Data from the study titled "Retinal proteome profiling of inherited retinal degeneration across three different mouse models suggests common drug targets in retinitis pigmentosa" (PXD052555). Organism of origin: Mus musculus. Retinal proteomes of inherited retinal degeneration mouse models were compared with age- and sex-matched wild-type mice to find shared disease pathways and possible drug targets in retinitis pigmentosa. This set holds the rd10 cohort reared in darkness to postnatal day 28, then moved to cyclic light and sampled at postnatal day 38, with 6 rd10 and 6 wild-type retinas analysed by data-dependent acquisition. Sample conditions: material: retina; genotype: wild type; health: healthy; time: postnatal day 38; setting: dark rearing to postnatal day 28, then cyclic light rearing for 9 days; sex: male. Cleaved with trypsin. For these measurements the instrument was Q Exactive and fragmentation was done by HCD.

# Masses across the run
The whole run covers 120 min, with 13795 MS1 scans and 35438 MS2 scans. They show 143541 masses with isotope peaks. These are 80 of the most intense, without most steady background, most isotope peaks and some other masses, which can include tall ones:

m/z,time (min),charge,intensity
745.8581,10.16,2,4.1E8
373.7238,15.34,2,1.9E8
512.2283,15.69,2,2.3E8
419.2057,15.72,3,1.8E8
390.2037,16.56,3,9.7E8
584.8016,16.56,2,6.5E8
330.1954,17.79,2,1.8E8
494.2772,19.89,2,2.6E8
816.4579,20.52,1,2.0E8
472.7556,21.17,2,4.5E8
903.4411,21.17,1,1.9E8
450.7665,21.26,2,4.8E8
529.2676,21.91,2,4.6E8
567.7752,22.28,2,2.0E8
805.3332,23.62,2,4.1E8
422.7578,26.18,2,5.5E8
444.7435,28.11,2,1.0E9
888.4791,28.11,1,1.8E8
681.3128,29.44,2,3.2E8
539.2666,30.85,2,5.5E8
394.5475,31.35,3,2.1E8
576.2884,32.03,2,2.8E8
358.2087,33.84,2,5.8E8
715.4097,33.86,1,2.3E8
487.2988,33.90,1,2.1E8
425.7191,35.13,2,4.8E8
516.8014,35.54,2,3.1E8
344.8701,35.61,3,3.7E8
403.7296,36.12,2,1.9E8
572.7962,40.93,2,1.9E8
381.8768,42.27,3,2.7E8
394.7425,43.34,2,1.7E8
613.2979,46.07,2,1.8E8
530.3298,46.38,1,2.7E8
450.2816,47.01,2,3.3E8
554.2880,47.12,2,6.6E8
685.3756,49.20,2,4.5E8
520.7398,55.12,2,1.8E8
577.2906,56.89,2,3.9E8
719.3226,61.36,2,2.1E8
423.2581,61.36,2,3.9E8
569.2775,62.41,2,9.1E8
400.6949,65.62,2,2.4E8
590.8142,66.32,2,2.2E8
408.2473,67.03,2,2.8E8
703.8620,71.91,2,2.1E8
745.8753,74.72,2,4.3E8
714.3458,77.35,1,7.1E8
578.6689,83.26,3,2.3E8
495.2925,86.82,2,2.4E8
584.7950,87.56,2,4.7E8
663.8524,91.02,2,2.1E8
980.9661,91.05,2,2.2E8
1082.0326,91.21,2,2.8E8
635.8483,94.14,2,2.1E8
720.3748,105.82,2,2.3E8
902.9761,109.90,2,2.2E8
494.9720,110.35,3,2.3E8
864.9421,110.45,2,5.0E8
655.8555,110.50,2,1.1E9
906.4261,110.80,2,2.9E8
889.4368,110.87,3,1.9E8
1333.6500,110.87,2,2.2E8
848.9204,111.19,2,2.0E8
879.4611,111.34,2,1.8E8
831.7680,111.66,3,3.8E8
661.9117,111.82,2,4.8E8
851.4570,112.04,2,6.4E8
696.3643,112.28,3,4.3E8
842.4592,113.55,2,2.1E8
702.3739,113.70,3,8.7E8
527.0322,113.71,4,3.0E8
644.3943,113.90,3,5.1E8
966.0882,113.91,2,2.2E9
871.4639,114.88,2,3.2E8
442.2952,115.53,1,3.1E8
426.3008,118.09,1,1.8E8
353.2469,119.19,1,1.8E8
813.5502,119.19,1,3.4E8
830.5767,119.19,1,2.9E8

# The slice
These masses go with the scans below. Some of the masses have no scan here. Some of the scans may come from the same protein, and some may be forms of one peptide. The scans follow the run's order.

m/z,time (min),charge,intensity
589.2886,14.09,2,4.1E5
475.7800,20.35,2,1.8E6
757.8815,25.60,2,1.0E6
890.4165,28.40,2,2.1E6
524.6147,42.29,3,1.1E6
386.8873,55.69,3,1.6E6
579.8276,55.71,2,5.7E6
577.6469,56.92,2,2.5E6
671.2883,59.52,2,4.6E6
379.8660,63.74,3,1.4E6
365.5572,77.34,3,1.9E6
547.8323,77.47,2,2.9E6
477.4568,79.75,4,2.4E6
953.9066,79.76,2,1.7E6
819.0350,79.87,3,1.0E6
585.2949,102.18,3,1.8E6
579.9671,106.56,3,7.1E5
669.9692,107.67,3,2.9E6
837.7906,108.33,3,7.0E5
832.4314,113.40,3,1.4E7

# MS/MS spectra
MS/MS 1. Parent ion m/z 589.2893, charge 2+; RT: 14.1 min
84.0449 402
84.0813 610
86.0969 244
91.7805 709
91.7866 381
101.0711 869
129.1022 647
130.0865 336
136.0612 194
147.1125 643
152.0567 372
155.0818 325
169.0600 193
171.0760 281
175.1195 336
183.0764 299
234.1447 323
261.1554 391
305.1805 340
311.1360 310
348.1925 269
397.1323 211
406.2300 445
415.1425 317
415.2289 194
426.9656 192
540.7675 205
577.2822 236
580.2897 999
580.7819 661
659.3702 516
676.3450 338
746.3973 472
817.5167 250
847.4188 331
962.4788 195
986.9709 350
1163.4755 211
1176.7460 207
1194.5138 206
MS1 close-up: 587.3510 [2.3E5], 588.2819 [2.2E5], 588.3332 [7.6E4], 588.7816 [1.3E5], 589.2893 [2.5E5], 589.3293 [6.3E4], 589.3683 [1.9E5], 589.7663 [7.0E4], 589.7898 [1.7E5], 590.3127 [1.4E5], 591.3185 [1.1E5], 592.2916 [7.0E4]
Sequence: QSDTSGPVTASK
Confidence: 0.99
Fragment annotation:
84.0449 402 immonium Q-17
84.0813 610 immonium K-17
86.0969 244 ?
91.7805 709 ?
91.7866 381 ?
101.0711 869 a1
129.1022 647 y1-18
130.0865 336 y1-17
136.0612 194 ?
147.1125 643 y1
152.0567 372 ?
155.0818 325 internal GP
169.0600 193 ?
171.0760 281 ?
175.1195 336 ?
183.0764 299 ?
234.1447 323 y2
261.1554 391 ?
305.1805 340 y3
311.1360 310 ?
348.1925 269 ?
397.1323 211 ?
406.2300 445 y4
415.1425 317 b4-17
415.2289 194 y9-18^2+
426.9656 192 ?
540.7675 205 ?
577.2822 236 ?
580.2897 999 ?
580.7819 661 ?
659.3702 516 y7
676.3450 338 ?
746.3973 472 y8
817.5167 250 ?
847.4188 331 ?
962.4788 195 y10
986.9709 350 ?
1163.4755 211 ?
1176.7460 207 ?
1194.5138 206 ?

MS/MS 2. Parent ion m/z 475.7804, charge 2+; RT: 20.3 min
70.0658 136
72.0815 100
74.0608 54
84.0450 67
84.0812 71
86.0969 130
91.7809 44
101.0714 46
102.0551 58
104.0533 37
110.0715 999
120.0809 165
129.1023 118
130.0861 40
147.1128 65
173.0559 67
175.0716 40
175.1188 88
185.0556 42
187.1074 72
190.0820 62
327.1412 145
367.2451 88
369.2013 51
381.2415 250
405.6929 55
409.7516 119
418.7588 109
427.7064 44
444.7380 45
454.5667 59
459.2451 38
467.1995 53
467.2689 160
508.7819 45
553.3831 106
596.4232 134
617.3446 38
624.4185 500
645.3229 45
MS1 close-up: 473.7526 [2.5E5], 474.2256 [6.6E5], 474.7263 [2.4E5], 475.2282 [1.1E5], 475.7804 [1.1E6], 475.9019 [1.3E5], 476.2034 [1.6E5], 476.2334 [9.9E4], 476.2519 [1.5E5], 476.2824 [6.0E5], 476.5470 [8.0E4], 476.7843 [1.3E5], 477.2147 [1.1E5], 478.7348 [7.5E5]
Sequence: RVLIAAHGN
Confidence: 0.90
Fragment annotation:
70.0658 136 ?
72.0815 100 immonium V
74.0608 54 ?
84.0450 67 ?
84.0812 71 ?
86.0969 130 immonium L/I
91.7809 44 ?
101.0714 46 ?
102.0551 58 ?
104.0533 37 ?
110.0715 999 immonium H
120.0809 165 ?
129.1023 118 ?
130.0861 40 ?
147.1128 65 ?
173.0559 67 y2-17
175.0716 40 ?
175.1188 88 ?
185.0556 42 ?
187.1074 72 ?
190.0820 62 y2
327.1412 145 y3
367.2451 88 ?
369.2013 51 ?
381.2415 250 b7^2+
405.6929 55 ?
409.7516 119 b8^2+
418.7588 109 ?
427.7064 44 ?
444.7380 45 ?
454.5667 59 ?
459.2451 38 ?
467.1995 53 ?
467.2689 160 precursor-17^2+
508.7819 45 ?
553.3831 106 b5
596.4232 134 a6
617.3446 38 ?
624.4185 500 b6
645.3229 45 ?

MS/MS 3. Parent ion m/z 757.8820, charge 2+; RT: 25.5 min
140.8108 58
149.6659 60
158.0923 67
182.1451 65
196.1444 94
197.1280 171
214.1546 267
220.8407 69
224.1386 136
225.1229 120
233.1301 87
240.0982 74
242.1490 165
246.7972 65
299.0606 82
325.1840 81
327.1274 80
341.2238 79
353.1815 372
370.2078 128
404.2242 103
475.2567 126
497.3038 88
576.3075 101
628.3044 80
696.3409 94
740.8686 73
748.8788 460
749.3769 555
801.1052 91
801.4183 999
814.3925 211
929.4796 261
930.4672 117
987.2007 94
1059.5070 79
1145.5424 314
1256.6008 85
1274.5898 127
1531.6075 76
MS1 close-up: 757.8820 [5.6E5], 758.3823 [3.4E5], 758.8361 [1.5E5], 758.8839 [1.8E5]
Sequence: QLQSEQPQTAAARS
Confidence: 0.99
Fragment annotation:
140.8108 58 ?
149.6659 60 ?
158.0923 67 ?
182.1451 65 ?
196.1444 94 ?
197.1280 171 ?
214.1546 267 a2
220.8407 69 ?
224.1386 136 b2-18
225.1229 120 b2-17
233.1301 87 ?
240.0982 74 ?
242.1490 165 b2
246.7972 65 ?
299.0606 82 ?
325.1840 81 ?
327.1274 80 ?
341.2238 79 ?
353.1815 372 b3-17
370.2078 128 b3
404.2242 103 y4
475.2567 126 y5
497.3038 88 ?
576.3075 101 y6
628.3044 80 y12-18^2+
696.3409 94 ?
740.8686 73 ?
748.8788 460 precursor-18^2+
749.3769 555 precursor-18^2+ isotope
801.1052 91 ?
801.4183 999 y8
814.3925 211 ?
929.4796 261 y9
930.4672 117 ?
987.2007 94 ?
1059.5070 79 ?
1145.5424 314 y11
1256.6008 85 ?
1274.5898 127 ?
1531.6075 76 ?

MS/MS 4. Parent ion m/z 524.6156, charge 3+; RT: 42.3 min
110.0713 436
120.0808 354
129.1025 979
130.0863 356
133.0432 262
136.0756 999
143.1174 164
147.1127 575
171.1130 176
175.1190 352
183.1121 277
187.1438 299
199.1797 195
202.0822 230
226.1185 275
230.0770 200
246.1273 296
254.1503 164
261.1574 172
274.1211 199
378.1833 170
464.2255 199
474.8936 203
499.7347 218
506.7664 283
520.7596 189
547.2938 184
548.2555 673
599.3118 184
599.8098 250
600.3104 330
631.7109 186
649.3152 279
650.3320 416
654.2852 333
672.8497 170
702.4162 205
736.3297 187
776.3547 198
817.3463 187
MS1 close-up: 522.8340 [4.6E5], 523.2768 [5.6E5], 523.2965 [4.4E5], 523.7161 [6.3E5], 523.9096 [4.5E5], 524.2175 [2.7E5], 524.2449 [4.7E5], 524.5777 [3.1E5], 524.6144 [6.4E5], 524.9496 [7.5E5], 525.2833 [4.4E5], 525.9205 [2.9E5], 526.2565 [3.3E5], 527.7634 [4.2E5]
Sequence: LNERHYGGLTGLNK
Confidence: 0.99
Fragment annotation:
110.0713 436 immonium H
120.0808 354 ?
129.1025 979 y1-18
130.0863 356 y1-17
133.0432 262 ?
136.0756 999 immonium Y
143.1174 164 ?
147.1127 575 y1
171.1130 176 ?
175.1190 352 ?
183.1121 277 ?
187.1438 299 ?
199.1797 195 ?
202.0822 230 ?
226.1185 275 ?
230.0770 200 ?
246.1273 296 ?
254.1503 164 ?
261.1574 172 y2
274.1211 199 ?
378.1833 170 ?
464.2255 199 b8^2+
474.8936 203 ?
499.7347 218 ?
506.7664 283 ?
520.7596 189 b9^2+
547.2938 184 ?
548.2555 673 ?
599.3118 184 ?
599.8098 250 b11^2+
600.3104 330 b11^2+ isotope
631.7109 186 ?
649.3152 279 ?
650.3320 416 b5
654.2852 333 ?
672.8497 170 y12^2+
702.4162 205 y7
736.3297 187 ?
776.3547 198 ?
817.3463 187 ?

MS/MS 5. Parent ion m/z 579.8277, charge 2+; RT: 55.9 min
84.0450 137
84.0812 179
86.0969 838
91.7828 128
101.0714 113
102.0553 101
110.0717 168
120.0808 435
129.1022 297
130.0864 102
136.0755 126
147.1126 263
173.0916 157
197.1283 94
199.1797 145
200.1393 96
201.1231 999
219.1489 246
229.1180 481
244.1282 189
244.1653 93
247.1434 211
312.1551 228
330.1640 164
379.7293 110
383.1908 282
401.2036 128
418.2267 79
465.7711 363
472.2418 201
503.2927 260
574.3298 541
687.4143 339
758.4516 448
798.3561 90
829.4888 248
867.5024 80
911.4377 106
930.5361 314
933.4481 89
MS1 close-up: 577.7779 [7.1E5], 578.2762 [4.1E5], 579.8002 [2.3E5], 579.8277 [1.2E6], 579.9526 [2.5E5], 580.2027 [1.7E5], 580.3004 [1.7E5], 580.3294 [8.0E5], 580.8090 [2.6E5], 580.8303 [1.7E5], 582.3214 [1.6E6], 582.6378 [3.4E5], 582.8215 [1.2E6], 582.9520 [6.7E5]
Sequence: DITAALAAERK
Confidence: 0.99
Fragment annotation:
84.0450 137 immonium E-18
84.0812 179 immonium K-17
86.0969 838 immonium L/I
91.7828 128 ?
101.0714 113 ?
102.0553 101 immonium E
110.0717 168 ?
120.0808 435 ?
129.1022 297 y1-18
130.0864 102 y1-17
136.0755 126 ?
147.1126 263 y1
173.0916 157 internal TA
197.1283 94 ?
199.1797 145 ?
200.1393 96 ?
201.1231 999 a2
219.1489 246 ?
229.1180 481 b2
244.1282 189 internal TAA
244.1653 93 ?
247.1434 211 ?
312.1551 228 b3-18
330.1640 164 b3
379.7293 110 y7^2+
383.1908 282 b4-18
401.2036 128 b4
418.2267 79 ?
465.7711 363 y9^2+
472.2418 201 b5
503.2927 260 y4
574.3298 541 y5
687.4143 339 y6
758.4516 448 y7
798.3561 90 ?
829.4888 248 y8
867.5024 80 ?
911.4377 106 ?
930.5361 314 y9
933.4481 89 ?

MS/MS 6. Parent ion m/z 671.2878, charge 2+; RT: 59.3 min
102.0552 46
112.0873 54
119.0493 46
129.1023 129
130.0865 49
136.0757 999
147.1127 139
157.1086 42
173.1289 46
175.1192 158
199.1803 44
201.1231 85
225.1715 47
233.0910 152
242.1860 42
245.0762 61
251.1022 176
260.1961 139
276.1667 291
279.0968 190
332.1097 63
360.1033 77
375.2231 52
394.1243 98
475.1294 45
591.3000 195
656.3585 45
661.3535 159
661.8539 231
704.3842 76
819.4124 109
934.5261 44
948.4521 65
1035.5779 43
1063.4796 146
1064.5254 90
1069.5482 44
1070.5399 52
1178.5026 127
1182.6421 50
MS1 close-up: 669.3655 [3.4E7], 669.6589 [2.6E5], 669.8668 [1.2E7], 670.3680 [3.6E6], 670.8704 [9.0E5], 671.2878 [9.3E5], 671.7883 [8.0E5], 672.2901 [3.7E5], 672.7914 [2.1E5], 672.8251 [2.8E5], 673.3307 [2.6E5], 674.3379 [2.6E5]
Sequence: YDDEDISEDIK
Confidence: 0.99
Fragment annotation:
102.0552 46 immonium E
112.0873 54 ?
119.0493 46 ?
129.1023 129 y1-18
130.0865 49 y1-17
136.0757 999 immonium Y
147.1127 139 y1
157.1086 42 ?
173.1289 46 internal IS-28
175.1192 158 ?
199.1803 44 ?
201.1231 85 internal IS
225.1715 47 ?
233.0910 152 ?
242.1860 42 y2-18
245.0762 61 internal DE
251.1022 176 a2
260.1961 139 y2
276.1667 291 ?
279.0968 190 b2
332.1097 63 internal SED
360.1033 77 internal DDE
375.2231 52 y3
394.1243 98 b3
475.1294 45 internal DDED
591.3000 195 y5
656.3585 45 ?
661.3535 159 ?
661.8539 231 ?
704.3842 76 y6
819.4124 109 y7
934.5261 44 ?
948.4521 65 y8
1035.5779 43 ?
1063.4796 146 y9
1064.5254 90 ?
1069.5482 44 ?
1070.5399 52 ?
1178.5026 127 y10
1182.6421 50 ?

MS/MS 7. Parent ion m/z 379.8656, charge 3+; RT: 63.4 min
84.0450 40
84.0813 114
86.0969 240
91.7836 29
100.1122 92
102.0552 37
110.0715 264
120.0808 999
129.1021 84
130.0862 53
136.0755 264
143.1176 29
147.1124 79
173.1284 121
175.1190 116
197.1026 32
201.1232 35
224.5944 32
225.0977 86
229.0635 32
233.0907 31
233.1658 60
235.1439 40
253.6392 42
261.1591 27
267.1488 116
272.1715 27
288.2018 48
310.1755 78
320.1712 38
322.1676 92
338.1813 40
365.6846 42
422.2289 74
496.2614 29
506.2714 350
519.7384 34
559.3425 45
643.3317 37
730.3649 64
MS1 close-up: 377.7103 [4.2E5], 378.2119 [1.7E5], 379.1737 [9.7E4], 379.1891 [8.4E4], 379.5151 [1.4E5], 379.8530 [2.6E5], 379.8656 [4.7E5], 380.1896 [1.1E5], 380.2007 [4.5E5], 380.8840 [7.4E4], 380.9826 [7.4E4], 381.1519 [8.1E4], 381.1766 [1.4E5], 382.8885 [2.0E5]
Sequence: FFLSHPAYR
Confidence: 0.99
Fragment annotation:
84.0450 40 ?
84.0813 114 ?
86.0969 240 immonium L/I
91.7836 29 ?
100.1122 92 ?
102.0552 37 ?
110.0715 264 immonium H
120.0808 999 immonium F
129.1021 84 ?
130.0862 53 ?
136.0755 264 immonium Y
143.1176 29 ?
147.1124 79 ?
173.1284 121 internal LS-28
175.1190 116 y1
197.1026 32 internal SH-28
201.1232 35 internal LS
224.5944 32 ?
225.0977 86 internal SH
229.0635 32 ?
233.0907 31 ?
233.1658 60 internal FL-28
235.1439 40 ?
253.6392 42 y4^2+
261.1591 27 internal FL
267.1488 116 a2
272.1715 27 ?
288.2018 48 ?
310.1755 78 ?
320.1712 38 y2-18
322.1676 92 y5^2+
338.1813 40 y2
365.6846 42 y6^2+
422.2289 74 y7^2+
496.2614 29 ?
506.2714 350 y4
519.7384 34 ?
559.3425 45 ?
643.3317 37 y5
730.3649 64 y6

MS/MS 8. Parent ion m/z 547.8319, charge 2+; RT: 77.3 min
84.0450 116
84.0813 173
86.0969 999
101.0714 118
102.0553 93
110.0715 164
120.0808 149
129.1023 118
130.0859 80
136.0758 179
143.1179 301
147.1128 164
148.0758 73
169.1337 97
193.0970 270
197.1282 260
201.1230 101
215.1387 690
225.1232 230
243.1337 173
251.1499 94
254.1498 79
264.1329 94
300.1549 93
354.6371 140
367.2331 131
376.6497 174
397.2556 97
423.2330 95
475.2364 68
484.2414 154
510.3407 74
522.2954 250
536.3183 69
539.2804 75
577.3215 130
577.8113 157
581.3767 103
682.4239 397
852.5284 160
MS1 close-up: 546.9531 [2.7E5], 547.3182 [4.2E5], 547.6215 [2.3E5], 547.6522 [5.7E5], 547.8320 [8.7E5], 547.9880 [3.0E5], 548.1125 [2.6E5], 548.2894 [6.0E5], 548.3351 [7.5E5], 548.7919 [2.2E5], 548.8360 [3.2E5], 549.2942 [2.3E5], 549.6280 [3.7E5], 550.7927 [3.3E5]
Sequence: ELGITALHIK
Confidence: 0.99
Fragment annotation:
84.0450 116 immonium E-18
84.0813 173 immonium K-17
86.0969 999 immonium L/I
101.0714 118 ?
102.0553 93 a1
110.0715 164 immonium H
120.0808 149 ?
129.1023 118 y1-18
130.0859 80 y1-17
136.0758 179 ?
143.1179 301 ?
147.1128 164 y1
148.0758 73 ?
169.1337 97 ?
193.0970 270 ?
197.1282 260 ?
201.1230 101 ?
215.1387 690 a2
225.1232 230 b2-18
243.1337 173 b2
251.1499 94 internal LH
254.1498 79 ?
264.1329 94 ?
300.1549 93 b3
354.6371 140 ?
367.2331 131 ?
376.6497 174 ?
397.2556 97 y3
423.2330 95 internal TALH
475.2364 68 ?
484.2414 154 ?
510.3407 74 y4
522.2954 250 ?
536.3183 69 ?
539.2804 75 ?
577.3215 130 ?
577.8113 157 ?
581.3767 103 y5
682.4239 397 y6
852.5284 160 y8

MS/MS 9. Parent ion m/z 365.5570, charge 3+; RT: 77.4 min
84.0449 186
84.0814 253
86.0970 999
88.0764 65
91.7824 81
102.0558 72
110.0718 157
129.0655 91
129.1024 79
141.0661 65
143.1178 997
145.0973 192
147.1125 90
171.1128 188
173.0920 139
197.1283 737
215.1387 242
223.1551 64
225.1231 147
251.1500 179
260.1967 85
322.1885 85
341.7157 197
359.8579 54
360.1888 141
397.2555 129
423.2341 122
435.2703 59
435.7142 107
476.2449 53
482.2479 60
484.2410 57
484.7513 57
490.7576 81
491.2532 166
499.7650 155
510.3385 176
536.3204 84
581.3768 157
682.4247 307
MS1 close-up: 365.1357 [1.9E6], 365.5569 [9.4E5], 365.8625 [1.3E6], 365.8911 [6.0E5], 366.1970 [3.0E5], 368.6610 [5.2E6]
Same neutral mass as scan 8, at another charge and at about the same time. Recurring here: scan 8's y1, y3, y4, y5 and y6.
Sequence: ELGITALHIK
Confidence: 0.99
Fragment annotation:
84.0449 186 immonium E-18
84.0814 253 immonium K-17
86.0970 999 immonium L/I
88.0764 65 ?
91.7824 81 ?
102.0558 72 a1
110.0718 157 immonium H
129.0655 91 ?
129.1024 79 y1-18
141.0661 65 ?
143.1178 997 ?
145.0973 192 ?
147.1125 90 y1
171.1128 188 ?
173.0920 139 ?
197.1283 737 ?
215.1387 242 a2
223.1551 64 ?
225.1231 147 b2-18
251.1500 179 ?
260.1967 85 y2
322.1885 85 internal ALH
341.7157 197 y6^2+
359.8579 54 ?
360.1888 141 ?
397.2555 129 y3
423.2341 122 internal TALH
435.2703 59 internal ALHI
435.7142 107 ?
476.2449 53 ?
482.2479 60 ?
484.2410 57 ?
484.7513 57 ?
490.7576 81 ?
491.2532 166 ?
499.7650 155 ?
510.3385 176 y4
536.3204 84 ?
581.3768 157 y5
682.4247 307 y6

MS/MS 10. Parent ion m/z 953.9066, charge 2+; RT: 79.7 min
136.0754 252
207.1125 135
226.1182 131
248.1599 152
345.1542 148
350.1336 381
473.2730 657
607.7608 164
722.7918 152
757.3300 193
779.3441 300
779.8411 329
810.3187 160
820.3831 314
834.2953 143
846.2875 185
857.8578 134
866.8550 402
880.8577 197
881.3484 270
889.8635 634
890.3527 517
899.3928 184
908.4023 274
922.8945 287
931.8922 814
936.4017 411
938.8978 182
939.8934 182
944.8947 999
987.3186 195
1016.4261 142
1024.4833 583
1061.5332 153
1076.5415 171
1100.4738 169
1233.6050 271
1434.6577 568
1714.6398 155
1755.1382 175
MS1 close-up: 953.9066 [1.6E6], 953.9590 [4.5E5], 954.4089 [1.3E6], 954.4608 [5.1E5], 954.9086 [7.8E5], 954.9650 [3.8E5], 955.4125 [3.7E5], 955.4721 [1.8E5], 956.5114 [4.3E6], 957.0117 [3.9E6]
Sequence: YADLTEDQLPSC[Carbamidomethyl]ESLK, carrying a calcium ion in place of two protons (+37.947 Da) at an undetermined site
Confidence: 0.30
Fragment annotation:
136.0754 252 immonium Y
207.1125 135 a2
226.1182 131 ?
248.1599 152 ?
345.1542 148 ?
350.1336 381 b3
473.2730 657 ?
607.7608 164 ?
722.7918 152 y12^2+
757.3300 193 ?
779.3441 300 y13^2+
779.8411 329 y13^2+ isotope
810.3187 160 ?
820.3831 314 y7
834.2953 143 ?
846.2875 185 b7
857.8578 134 ?
866.8550 402 ?
880.8577 197 ?
881.3484 270 ?
889.8635 634 ?
890.3527 517 ?
899.3928 184 ?
908.4023 274 ?
922.8945 287 ?
931.8922 814 ?
936.4017 411 ?
938.8978 182 ?
939.8934 182 ?
944.8947 999 precursor-18^2+
987.3186 195 ?
1016.4261 142 ?
1024.4833 583 ?
1061.5332 153 y9
1076.5415 171 ?
1100.4738 169 ?
1233.6050 271 ?
1434.6577 568 ?
1714.6398 155 ?
1755.1382 175 ?

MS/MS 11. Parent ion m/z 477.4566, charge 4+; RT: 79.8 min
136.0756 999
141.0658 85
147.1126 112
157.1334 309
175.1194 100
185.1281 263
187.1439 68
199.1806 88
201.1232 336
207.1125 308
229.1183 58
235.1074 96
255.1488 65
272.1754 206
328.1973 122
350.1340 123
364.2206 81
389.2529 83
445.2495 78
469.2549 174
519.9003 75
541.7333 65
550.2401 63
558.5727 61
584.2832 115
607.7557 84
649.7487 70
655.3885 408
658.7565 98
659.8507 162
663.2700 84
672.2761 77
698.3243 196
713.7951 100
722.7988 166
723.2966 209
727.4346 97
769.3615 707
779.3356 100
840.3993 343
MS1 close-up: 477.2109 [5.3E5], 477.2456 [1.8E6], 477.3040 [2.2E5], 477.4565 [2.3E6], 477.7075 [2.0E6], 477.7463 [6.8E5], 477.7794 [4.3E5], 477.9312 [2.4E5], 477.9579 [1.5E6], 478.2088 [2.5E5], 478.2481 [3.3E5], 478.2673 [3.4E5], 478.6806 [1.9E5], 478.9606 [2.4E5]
Sequence: YADLTEDQLPSC[Carbamidomethyl]ESLK + a calcium ion in place of two protons (+37.947 Da) (site open)
Confidence: 0.40
Fragment annotation:
136.0756 999 immonium Y
141.0658 85 ?
147.1126 112 y1
157.1334 309 ?
175.1194 100 ?
185.1281 263 ?
187.1439 68 ?
199.1806 88 ?
201.1232 336 ?
207.1125 308 a2
229.1183 58 ?
235.1074 96 b2
255.1488 65 ?
272.1754 206 ?
328.1973 122 ?
350.1340 123 b3
364.2206 81 ?
389.2529 83 ?
445.2495 78 ?
469.2549 174 ?
519.9003 75 ?
541.7333 65 y9-17^2+
550.2401 63 y9^2+
558.5727 61 ?
584.2832 115 ?
607.7557 84 y10^2+
649.7487 70 ?
655.3885 408 ?
658.7565 98 ?
659.8507 162 ?
663.2700 84 y11-18^2+
672.2761 77 y11^2+
698.3243 196 ?
713.7951 100 y12-18^2+
722.7988 166 y12^2+
723.2966 209 y12^2+ isotope
727.4346 97 ?
769.3615 707 ?
779.3356 100 y13^2+
840.3993 343 ?

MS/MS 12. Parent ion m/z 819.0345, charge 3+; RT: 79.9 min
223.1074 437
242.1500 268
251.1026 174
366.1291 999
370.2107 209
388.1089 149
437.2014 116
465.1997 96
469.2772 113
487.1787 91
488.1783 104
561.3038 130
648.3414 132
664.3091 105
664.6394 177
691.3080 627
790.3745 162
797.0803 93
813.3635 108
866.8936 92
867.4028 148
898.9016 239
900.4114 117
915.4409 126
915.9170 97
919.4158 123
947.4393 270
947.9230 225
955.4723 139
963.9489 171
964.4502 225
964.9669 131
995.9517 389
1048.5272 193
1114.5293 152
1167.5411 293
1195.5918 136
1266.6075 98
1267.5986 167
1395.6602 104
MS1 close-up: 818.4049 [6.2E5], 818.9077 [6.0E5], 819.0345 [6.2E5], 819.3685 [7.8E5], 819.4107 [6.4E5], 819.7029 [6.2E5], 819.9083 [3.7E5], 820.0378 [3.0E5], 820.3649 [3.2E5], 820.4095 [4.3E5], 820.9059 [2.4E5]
Sequence: SYDVPPPPM[Oxidation]EPDHPFYSNISK and a sodium ion in place of a proton (+21.982 Da), position not fixed by the fragments
Confidence: 0.25
Fragment annotation:
223.1074 437 a2
242.1500 268 ?
251.1026 174 b2
366.1291 999 b3
370.2107 209 ?
388.1089 149 ?
437.2014 116 a4
465.1997 96 b4
469.2772 113 ?
487.1787 91 ?
488.1783 104 ?
561.3038 130 ?
648.3414 132 ?
664.3091 105 ?
664.6394 177 ?
691.3080 627 ?
790.3745 162 ?
797.0803 93 ?
813.3635 108 precursor-17^3+
866.8936 92 ?
867.4028 148 ?
898.9016 239 y15^2+
900.4114 117 ?
915.4409 126 ?
915.9170 97 ?
919.4158 123 ?
947.4393 270 y16^2+
947.9230 225 ?
955.4723 139 ?
963.9489 171 y17-64^2+
964.4502 225 y17-64^2+ isotope
964.9669 131 ?
995.9517 389 y17^2+
1048.5272 193 ?
1114.5293 152 ?
1167.5411 293 ?
1195.5918 136 ?
1266.6075 98 ?
1267.5986 167 ?
1395.6602 104 ?

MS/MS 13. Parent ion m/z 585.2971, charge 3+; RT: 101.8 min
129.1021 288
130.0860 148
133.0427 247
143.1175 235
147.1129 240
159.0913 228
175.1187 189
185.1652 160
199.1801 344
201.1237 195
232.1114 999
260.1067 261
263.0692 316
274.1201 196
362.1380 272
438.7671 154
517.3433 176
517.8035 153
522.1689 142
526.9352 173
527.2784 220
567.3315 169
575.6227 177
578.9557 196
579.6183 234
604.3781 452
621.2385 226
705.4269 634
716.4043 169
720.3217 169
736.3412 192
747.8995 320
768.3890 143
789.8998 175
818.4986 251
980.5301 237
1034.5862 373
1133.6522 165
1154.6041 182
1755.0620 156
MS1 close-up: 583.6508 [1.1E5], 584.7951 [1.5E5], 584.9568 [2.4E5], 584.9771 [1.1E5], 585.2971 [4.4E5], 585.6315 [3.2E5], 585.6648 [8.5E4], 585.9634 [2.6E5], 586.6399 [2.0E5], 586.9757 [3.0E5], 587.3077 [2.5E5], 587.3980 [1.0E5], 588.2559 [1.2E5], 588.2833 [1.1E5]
Sequence: C[Carbamidomethyl]VDM[Oxidation]VVSELTSTIRK
Confidence: 0.99
Fragment annotation:
129.1021 288 y1-18
130.0860 148 y1-17
133.0427 247 a1
143.1175 235 ?
147.1129 240 y1
159.0913 228 ?
175.1187 189 ?
185.1652 160 ?
199.1801 344 ?
201.1237 195 ?
232.1114 999 a2
260.1067 261 b2
263.0692 316 internal DM[Oxidation]
274.1201 196 ?
362.1380 272 internal VDM[Oxidation]
438.7671 154 ?
517.3433 176 y4
517.8035 153 ?
522.1689 142 b4
526.9352 173 ?
527.2784 220 ?
567.3315 169 y10^2+
575.6227 177 ?
578.9557 196 ?
579.6183 234 precursor-17^3+
604.3781 452 y5
621.2385 226 b5
705.4269 634 y6
716.4043 169 ?
720.3217 169 ?
736.3412 192 ?
747.8995 320 y13^2+
768.3890 143 ?
789.8998 175 ?
818.4986 251 ?
980.5301 237 ?
1034.5862 373 y9
1133.6522 165 y10
1154.6041 182 ?
1755.0620 156 ?

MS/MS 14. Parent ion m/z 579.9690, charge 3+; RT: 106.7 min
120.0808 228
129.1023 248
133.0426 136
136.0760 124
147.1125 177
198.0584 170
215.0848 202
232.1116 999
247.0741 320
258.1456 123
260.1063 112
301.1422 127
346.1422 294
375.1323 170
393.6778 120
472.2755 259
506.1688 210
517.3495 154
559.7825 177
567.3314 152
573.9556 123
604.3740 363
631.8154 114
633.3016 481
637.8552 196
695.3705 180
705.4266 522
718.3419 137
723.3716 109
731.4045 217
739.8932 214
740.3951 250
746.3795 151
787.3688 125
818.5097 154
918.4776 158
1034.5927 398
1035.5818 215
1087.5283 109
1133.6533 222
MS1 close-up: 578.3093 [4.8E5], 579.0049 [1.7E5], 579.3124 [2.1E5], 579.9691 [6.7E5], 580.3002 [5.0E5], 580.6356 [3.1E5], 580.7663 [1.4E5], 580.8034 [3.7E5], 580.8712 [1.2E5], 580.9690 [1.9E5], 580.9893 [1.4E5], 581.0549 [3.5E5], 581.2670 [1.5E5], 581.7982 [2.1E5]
Relative to scan 13, this peptide measures about 15.98 Da lighter. Recurring here: scan 13's b2, y1, y4, y5, y6, y9, y10 and y10^2+. Shifted by that mass, divided by the ion's charge: that scan's y13^2+ to 739.8932.
Sequence: C[Carbamidomethyl]VDMVVSELTSTIRK
Confidence: 0.99
Fragment annotation:
120.0808 228 ?
129.1023 248 y1-18
133.0426 136 a1
136.0760 124 ?
147.1125 177 y1
198.0584 170 ?
215.0848 202 ?
232.1116 999 a2
247.0741 320 internal DM
258.1456 123 ?
260.1063 112 b2
301.1422 127 ?
346.1422 294 internal VDM
375.1323 170 b3
393.6778 120 ?
472.2755 259 ?
506.1688 210 b4
517.3495 154 y4
559.7825 177 ?
567.3314 152 y10^2+
573.9556 123 precursor-18^3+
604.3740 363 y5
631.8154 114 ?
633.3016 481 ?
637.8552 196 ?
695.3705 180 ?
705.4266 522 y6
718.3419 137 ?
723.3716 109 ?
731.4045 217 ?
739.8932 214 y13^2+
740.3951 250 y13^2+ isotope
746.3795 151 ?
787.3688 125 ?
818.5097 154 y7
918.4776 158 ?
1034.5927 398 y9
1035.5818 215 ?
1087.5283 109 ?
1133.6533 222 y10

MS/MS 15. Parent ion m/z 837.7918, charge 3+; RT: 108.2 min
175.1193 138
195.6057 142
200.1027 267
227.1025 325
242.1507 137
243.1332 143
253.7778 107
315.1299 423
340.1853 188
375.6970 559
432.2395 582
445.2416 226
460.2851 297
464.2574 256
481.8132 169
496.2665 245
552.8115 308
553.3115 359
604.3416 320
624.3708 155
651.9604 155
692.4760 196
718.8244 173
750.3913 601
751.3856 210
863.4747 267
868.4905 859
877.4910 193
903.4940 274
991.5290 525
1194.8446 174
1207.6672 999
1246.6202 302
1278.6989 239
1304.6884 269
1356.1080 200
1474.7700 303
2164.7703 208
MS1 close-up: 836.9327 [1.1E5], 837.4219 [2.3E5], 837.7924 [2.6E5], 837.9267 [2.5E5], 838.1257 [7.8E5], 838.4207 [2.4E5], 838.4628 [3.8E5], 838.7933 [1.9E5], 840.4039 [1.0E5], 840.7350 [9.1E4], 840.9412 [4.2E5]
Sequence: HAAALSQALQLEAPELPVQVNPSK
Confidence: 0.90
Fragment annotation:
175.1193 138 ?
195.6057 142 ?
200.1027 267 internal QA
227.1025 325 internal PE
242.1507 137 internal LQ
243.1332 143 internal LE
253.7778 107 ?
315.1299 423 ?
340.1853 188 b7^2+
375.6970 559 b8^2+
432.2395 582 b9^2+
445.2416 226 y4
460.2851 297 ?
464.2574 256 b5
481.8132 169 ?
496.2665 245 b10^2+
552.8115 308 b11^2+
553.3115 359 b11^2+ isotope
604.3416 320 y11^2+
624.3708 155 ?
651.9604 155 ?
692.4760 196 ?
718.8244 173 ?
750.3913 601 b8
751.3856 210 ?
863.4747 267 b9
868.4905 859 y8
877.4910 193 ?
903.4940 274 ?
991.5290 525 b10
1194.8446 174 ?
1207.6672 999 y11
1246.6202 302 ?
1278.6989 239 y12
1304.6884 269 b13
1356.1080 200 ?
1474.7700 303 ?
2164.7703 208 ?

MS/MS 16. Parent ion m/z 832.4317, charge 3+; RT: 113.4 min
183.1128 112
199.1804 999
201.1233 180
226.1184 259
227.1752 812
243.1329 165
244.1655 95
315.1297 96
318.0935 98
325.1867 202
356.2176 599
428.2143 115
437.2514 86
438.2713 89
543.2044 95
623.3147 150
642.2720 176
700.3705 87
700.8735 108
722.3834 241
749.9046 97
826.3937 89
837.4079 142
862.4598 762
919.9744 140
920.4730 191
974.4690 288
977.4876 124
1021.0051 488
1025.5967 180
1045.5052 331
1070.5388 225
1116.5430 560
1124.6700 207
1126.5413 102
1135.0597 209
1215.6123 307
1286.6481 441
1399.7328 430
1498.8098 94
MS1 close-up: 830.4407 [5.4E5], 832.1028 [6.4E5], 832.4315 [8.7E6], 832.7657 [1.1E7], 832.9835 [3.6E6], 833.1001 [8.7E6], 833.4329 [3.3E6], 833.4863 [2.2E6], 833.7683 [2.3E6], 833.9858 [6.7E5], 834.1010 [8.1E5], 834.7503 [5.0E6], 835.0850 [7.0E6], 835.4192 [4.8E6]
Sequence: LLEVSDDPQVLAVAAHDVGEYVR
Confidence: 0.99
Fragment annotation:
183.1128 112 ?
199.1804 999 a2
201.1233 180 ?
226.1184 259 internal PQ
227.1752 812 b2
243.1329 165 internal LE
244.1655 95 ?
315.1297 96 ?
318.0935 98 internal SDD
325.1867 202 internal PQV
356.2176 599 b3
428.2143 115 ?
437.2514 86 y3
438.2713 89 internal PQVL
543.2044 95 ?
623.3147 150 y5
642.2720 176 ?
700.3705 87 y13^2+
700.8735 108 y13^2+ isotope
722.3834 241 y6
749.9046 97 y14^2+
826.3937 89 ?
837.4079 142 y7
862.4598 762 y16^2+
919.9744 140 y17^2+
920.4730 191 y17^2+ isotope
974.4690 288 y8
977.4876 124 y18^2+
1021.0051 488 y19^2+
1025.5967 180 ?
1045.5052 331 y9
1070.5388 225 y20^2+
1116.5430 560 y10
1124.6700 207 ?
1126.5413 102 y21-17^2+
1135.0597 209 y21^2+
1215.6123 307 y11
1286.6481 441 y12
1399.7328 430 y13
1498.8098 94 y14

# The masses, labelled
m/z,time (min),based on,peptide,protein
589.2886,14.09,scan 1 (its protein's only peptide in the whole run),QSDTSGPVTASK,Htt (rests on one peptide)
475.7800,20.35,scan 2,RVLIAAHGN,Pgam1 (or a close relative)
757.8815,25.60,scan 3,QLQSEQPQTAAARS,Atp6v1h
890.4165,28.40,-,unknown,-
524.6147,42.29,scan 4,LNERHYGGLTGLNK,Pgam1 (or a close relative)
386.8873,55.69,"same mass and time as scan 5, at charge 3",DITAALAAERK,Dnm1
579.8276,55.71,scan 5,DITAALAAERK,Dnm1
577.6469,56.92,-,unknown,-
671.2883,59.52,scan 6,YDDEDISEDIK,Atp6v1h
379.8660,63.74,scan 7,FFLSHPAYR,Dnm3 (or a close relative)
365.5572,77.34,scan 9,ELGITALHIK,Rps14
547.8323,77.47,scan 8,ELGITALHIK,Rps14
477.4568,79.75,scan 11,YADLTEDQLPSC[Carbamidomethyl]ESLK + a calcium ion in place of two protons (+37.947 Da) (site open) (only a guess),"Pgam1, if the peptide is right"
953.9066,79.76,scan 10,YADLTEDQLPSC[Carbamidomethyl]ESLK with a calcium ion in place of two protons (+37.947 Da); the site is not settled (only a guess),"Pgam1, if the peptide is right"
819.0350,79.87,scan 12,"SYDVPPPPM[Oxidation]EPDHPFYSNISK and a sodium ion in place of a proton (+21.982 Da), position not fixed by the fragments (only a guess)","Pgam1, if the peptide is right"
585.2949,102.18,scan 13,C[Carbamidomethyl]VDM[Oxidation]VVSELTSTIRK,a variant or close relative of Dnm1
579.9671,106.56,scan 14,C[Carbamidomethyl]VDMVVSELTSTIRK,a variant or close relative of Dnm1
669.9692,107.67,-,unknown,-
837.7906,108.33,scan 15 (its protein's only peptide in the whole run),HAAALSQALQLEAPELPVQVNPSK,Selenoh (rests on one peptide)
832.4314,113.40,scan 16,LLEVSDDPQVLAVAAHDVGEYVR,Atp6v1h

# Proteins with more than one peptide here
- Scans 2 and 4: 2 peptides of Phosphoglycerate mutase 1 (Pgam1, Q9DBJ1). These scans cover residues 87-100 and 180-188 of its 254 residues. Each could also come from a close relative. Scans 10, 11 and 12 may belong here too.
- Scans 3, 6 and 16: 3 peptides of V-type proton ATPase subunit H (Atp6v1h, Q8BVE3). These scans cover residues 326-336, 397-419 and 470-483 of its 483 residues.
- Scans 5, 13 and 14: 2 peptides of Dynamin-1 (Dnm1, P39053) or of its close relatives.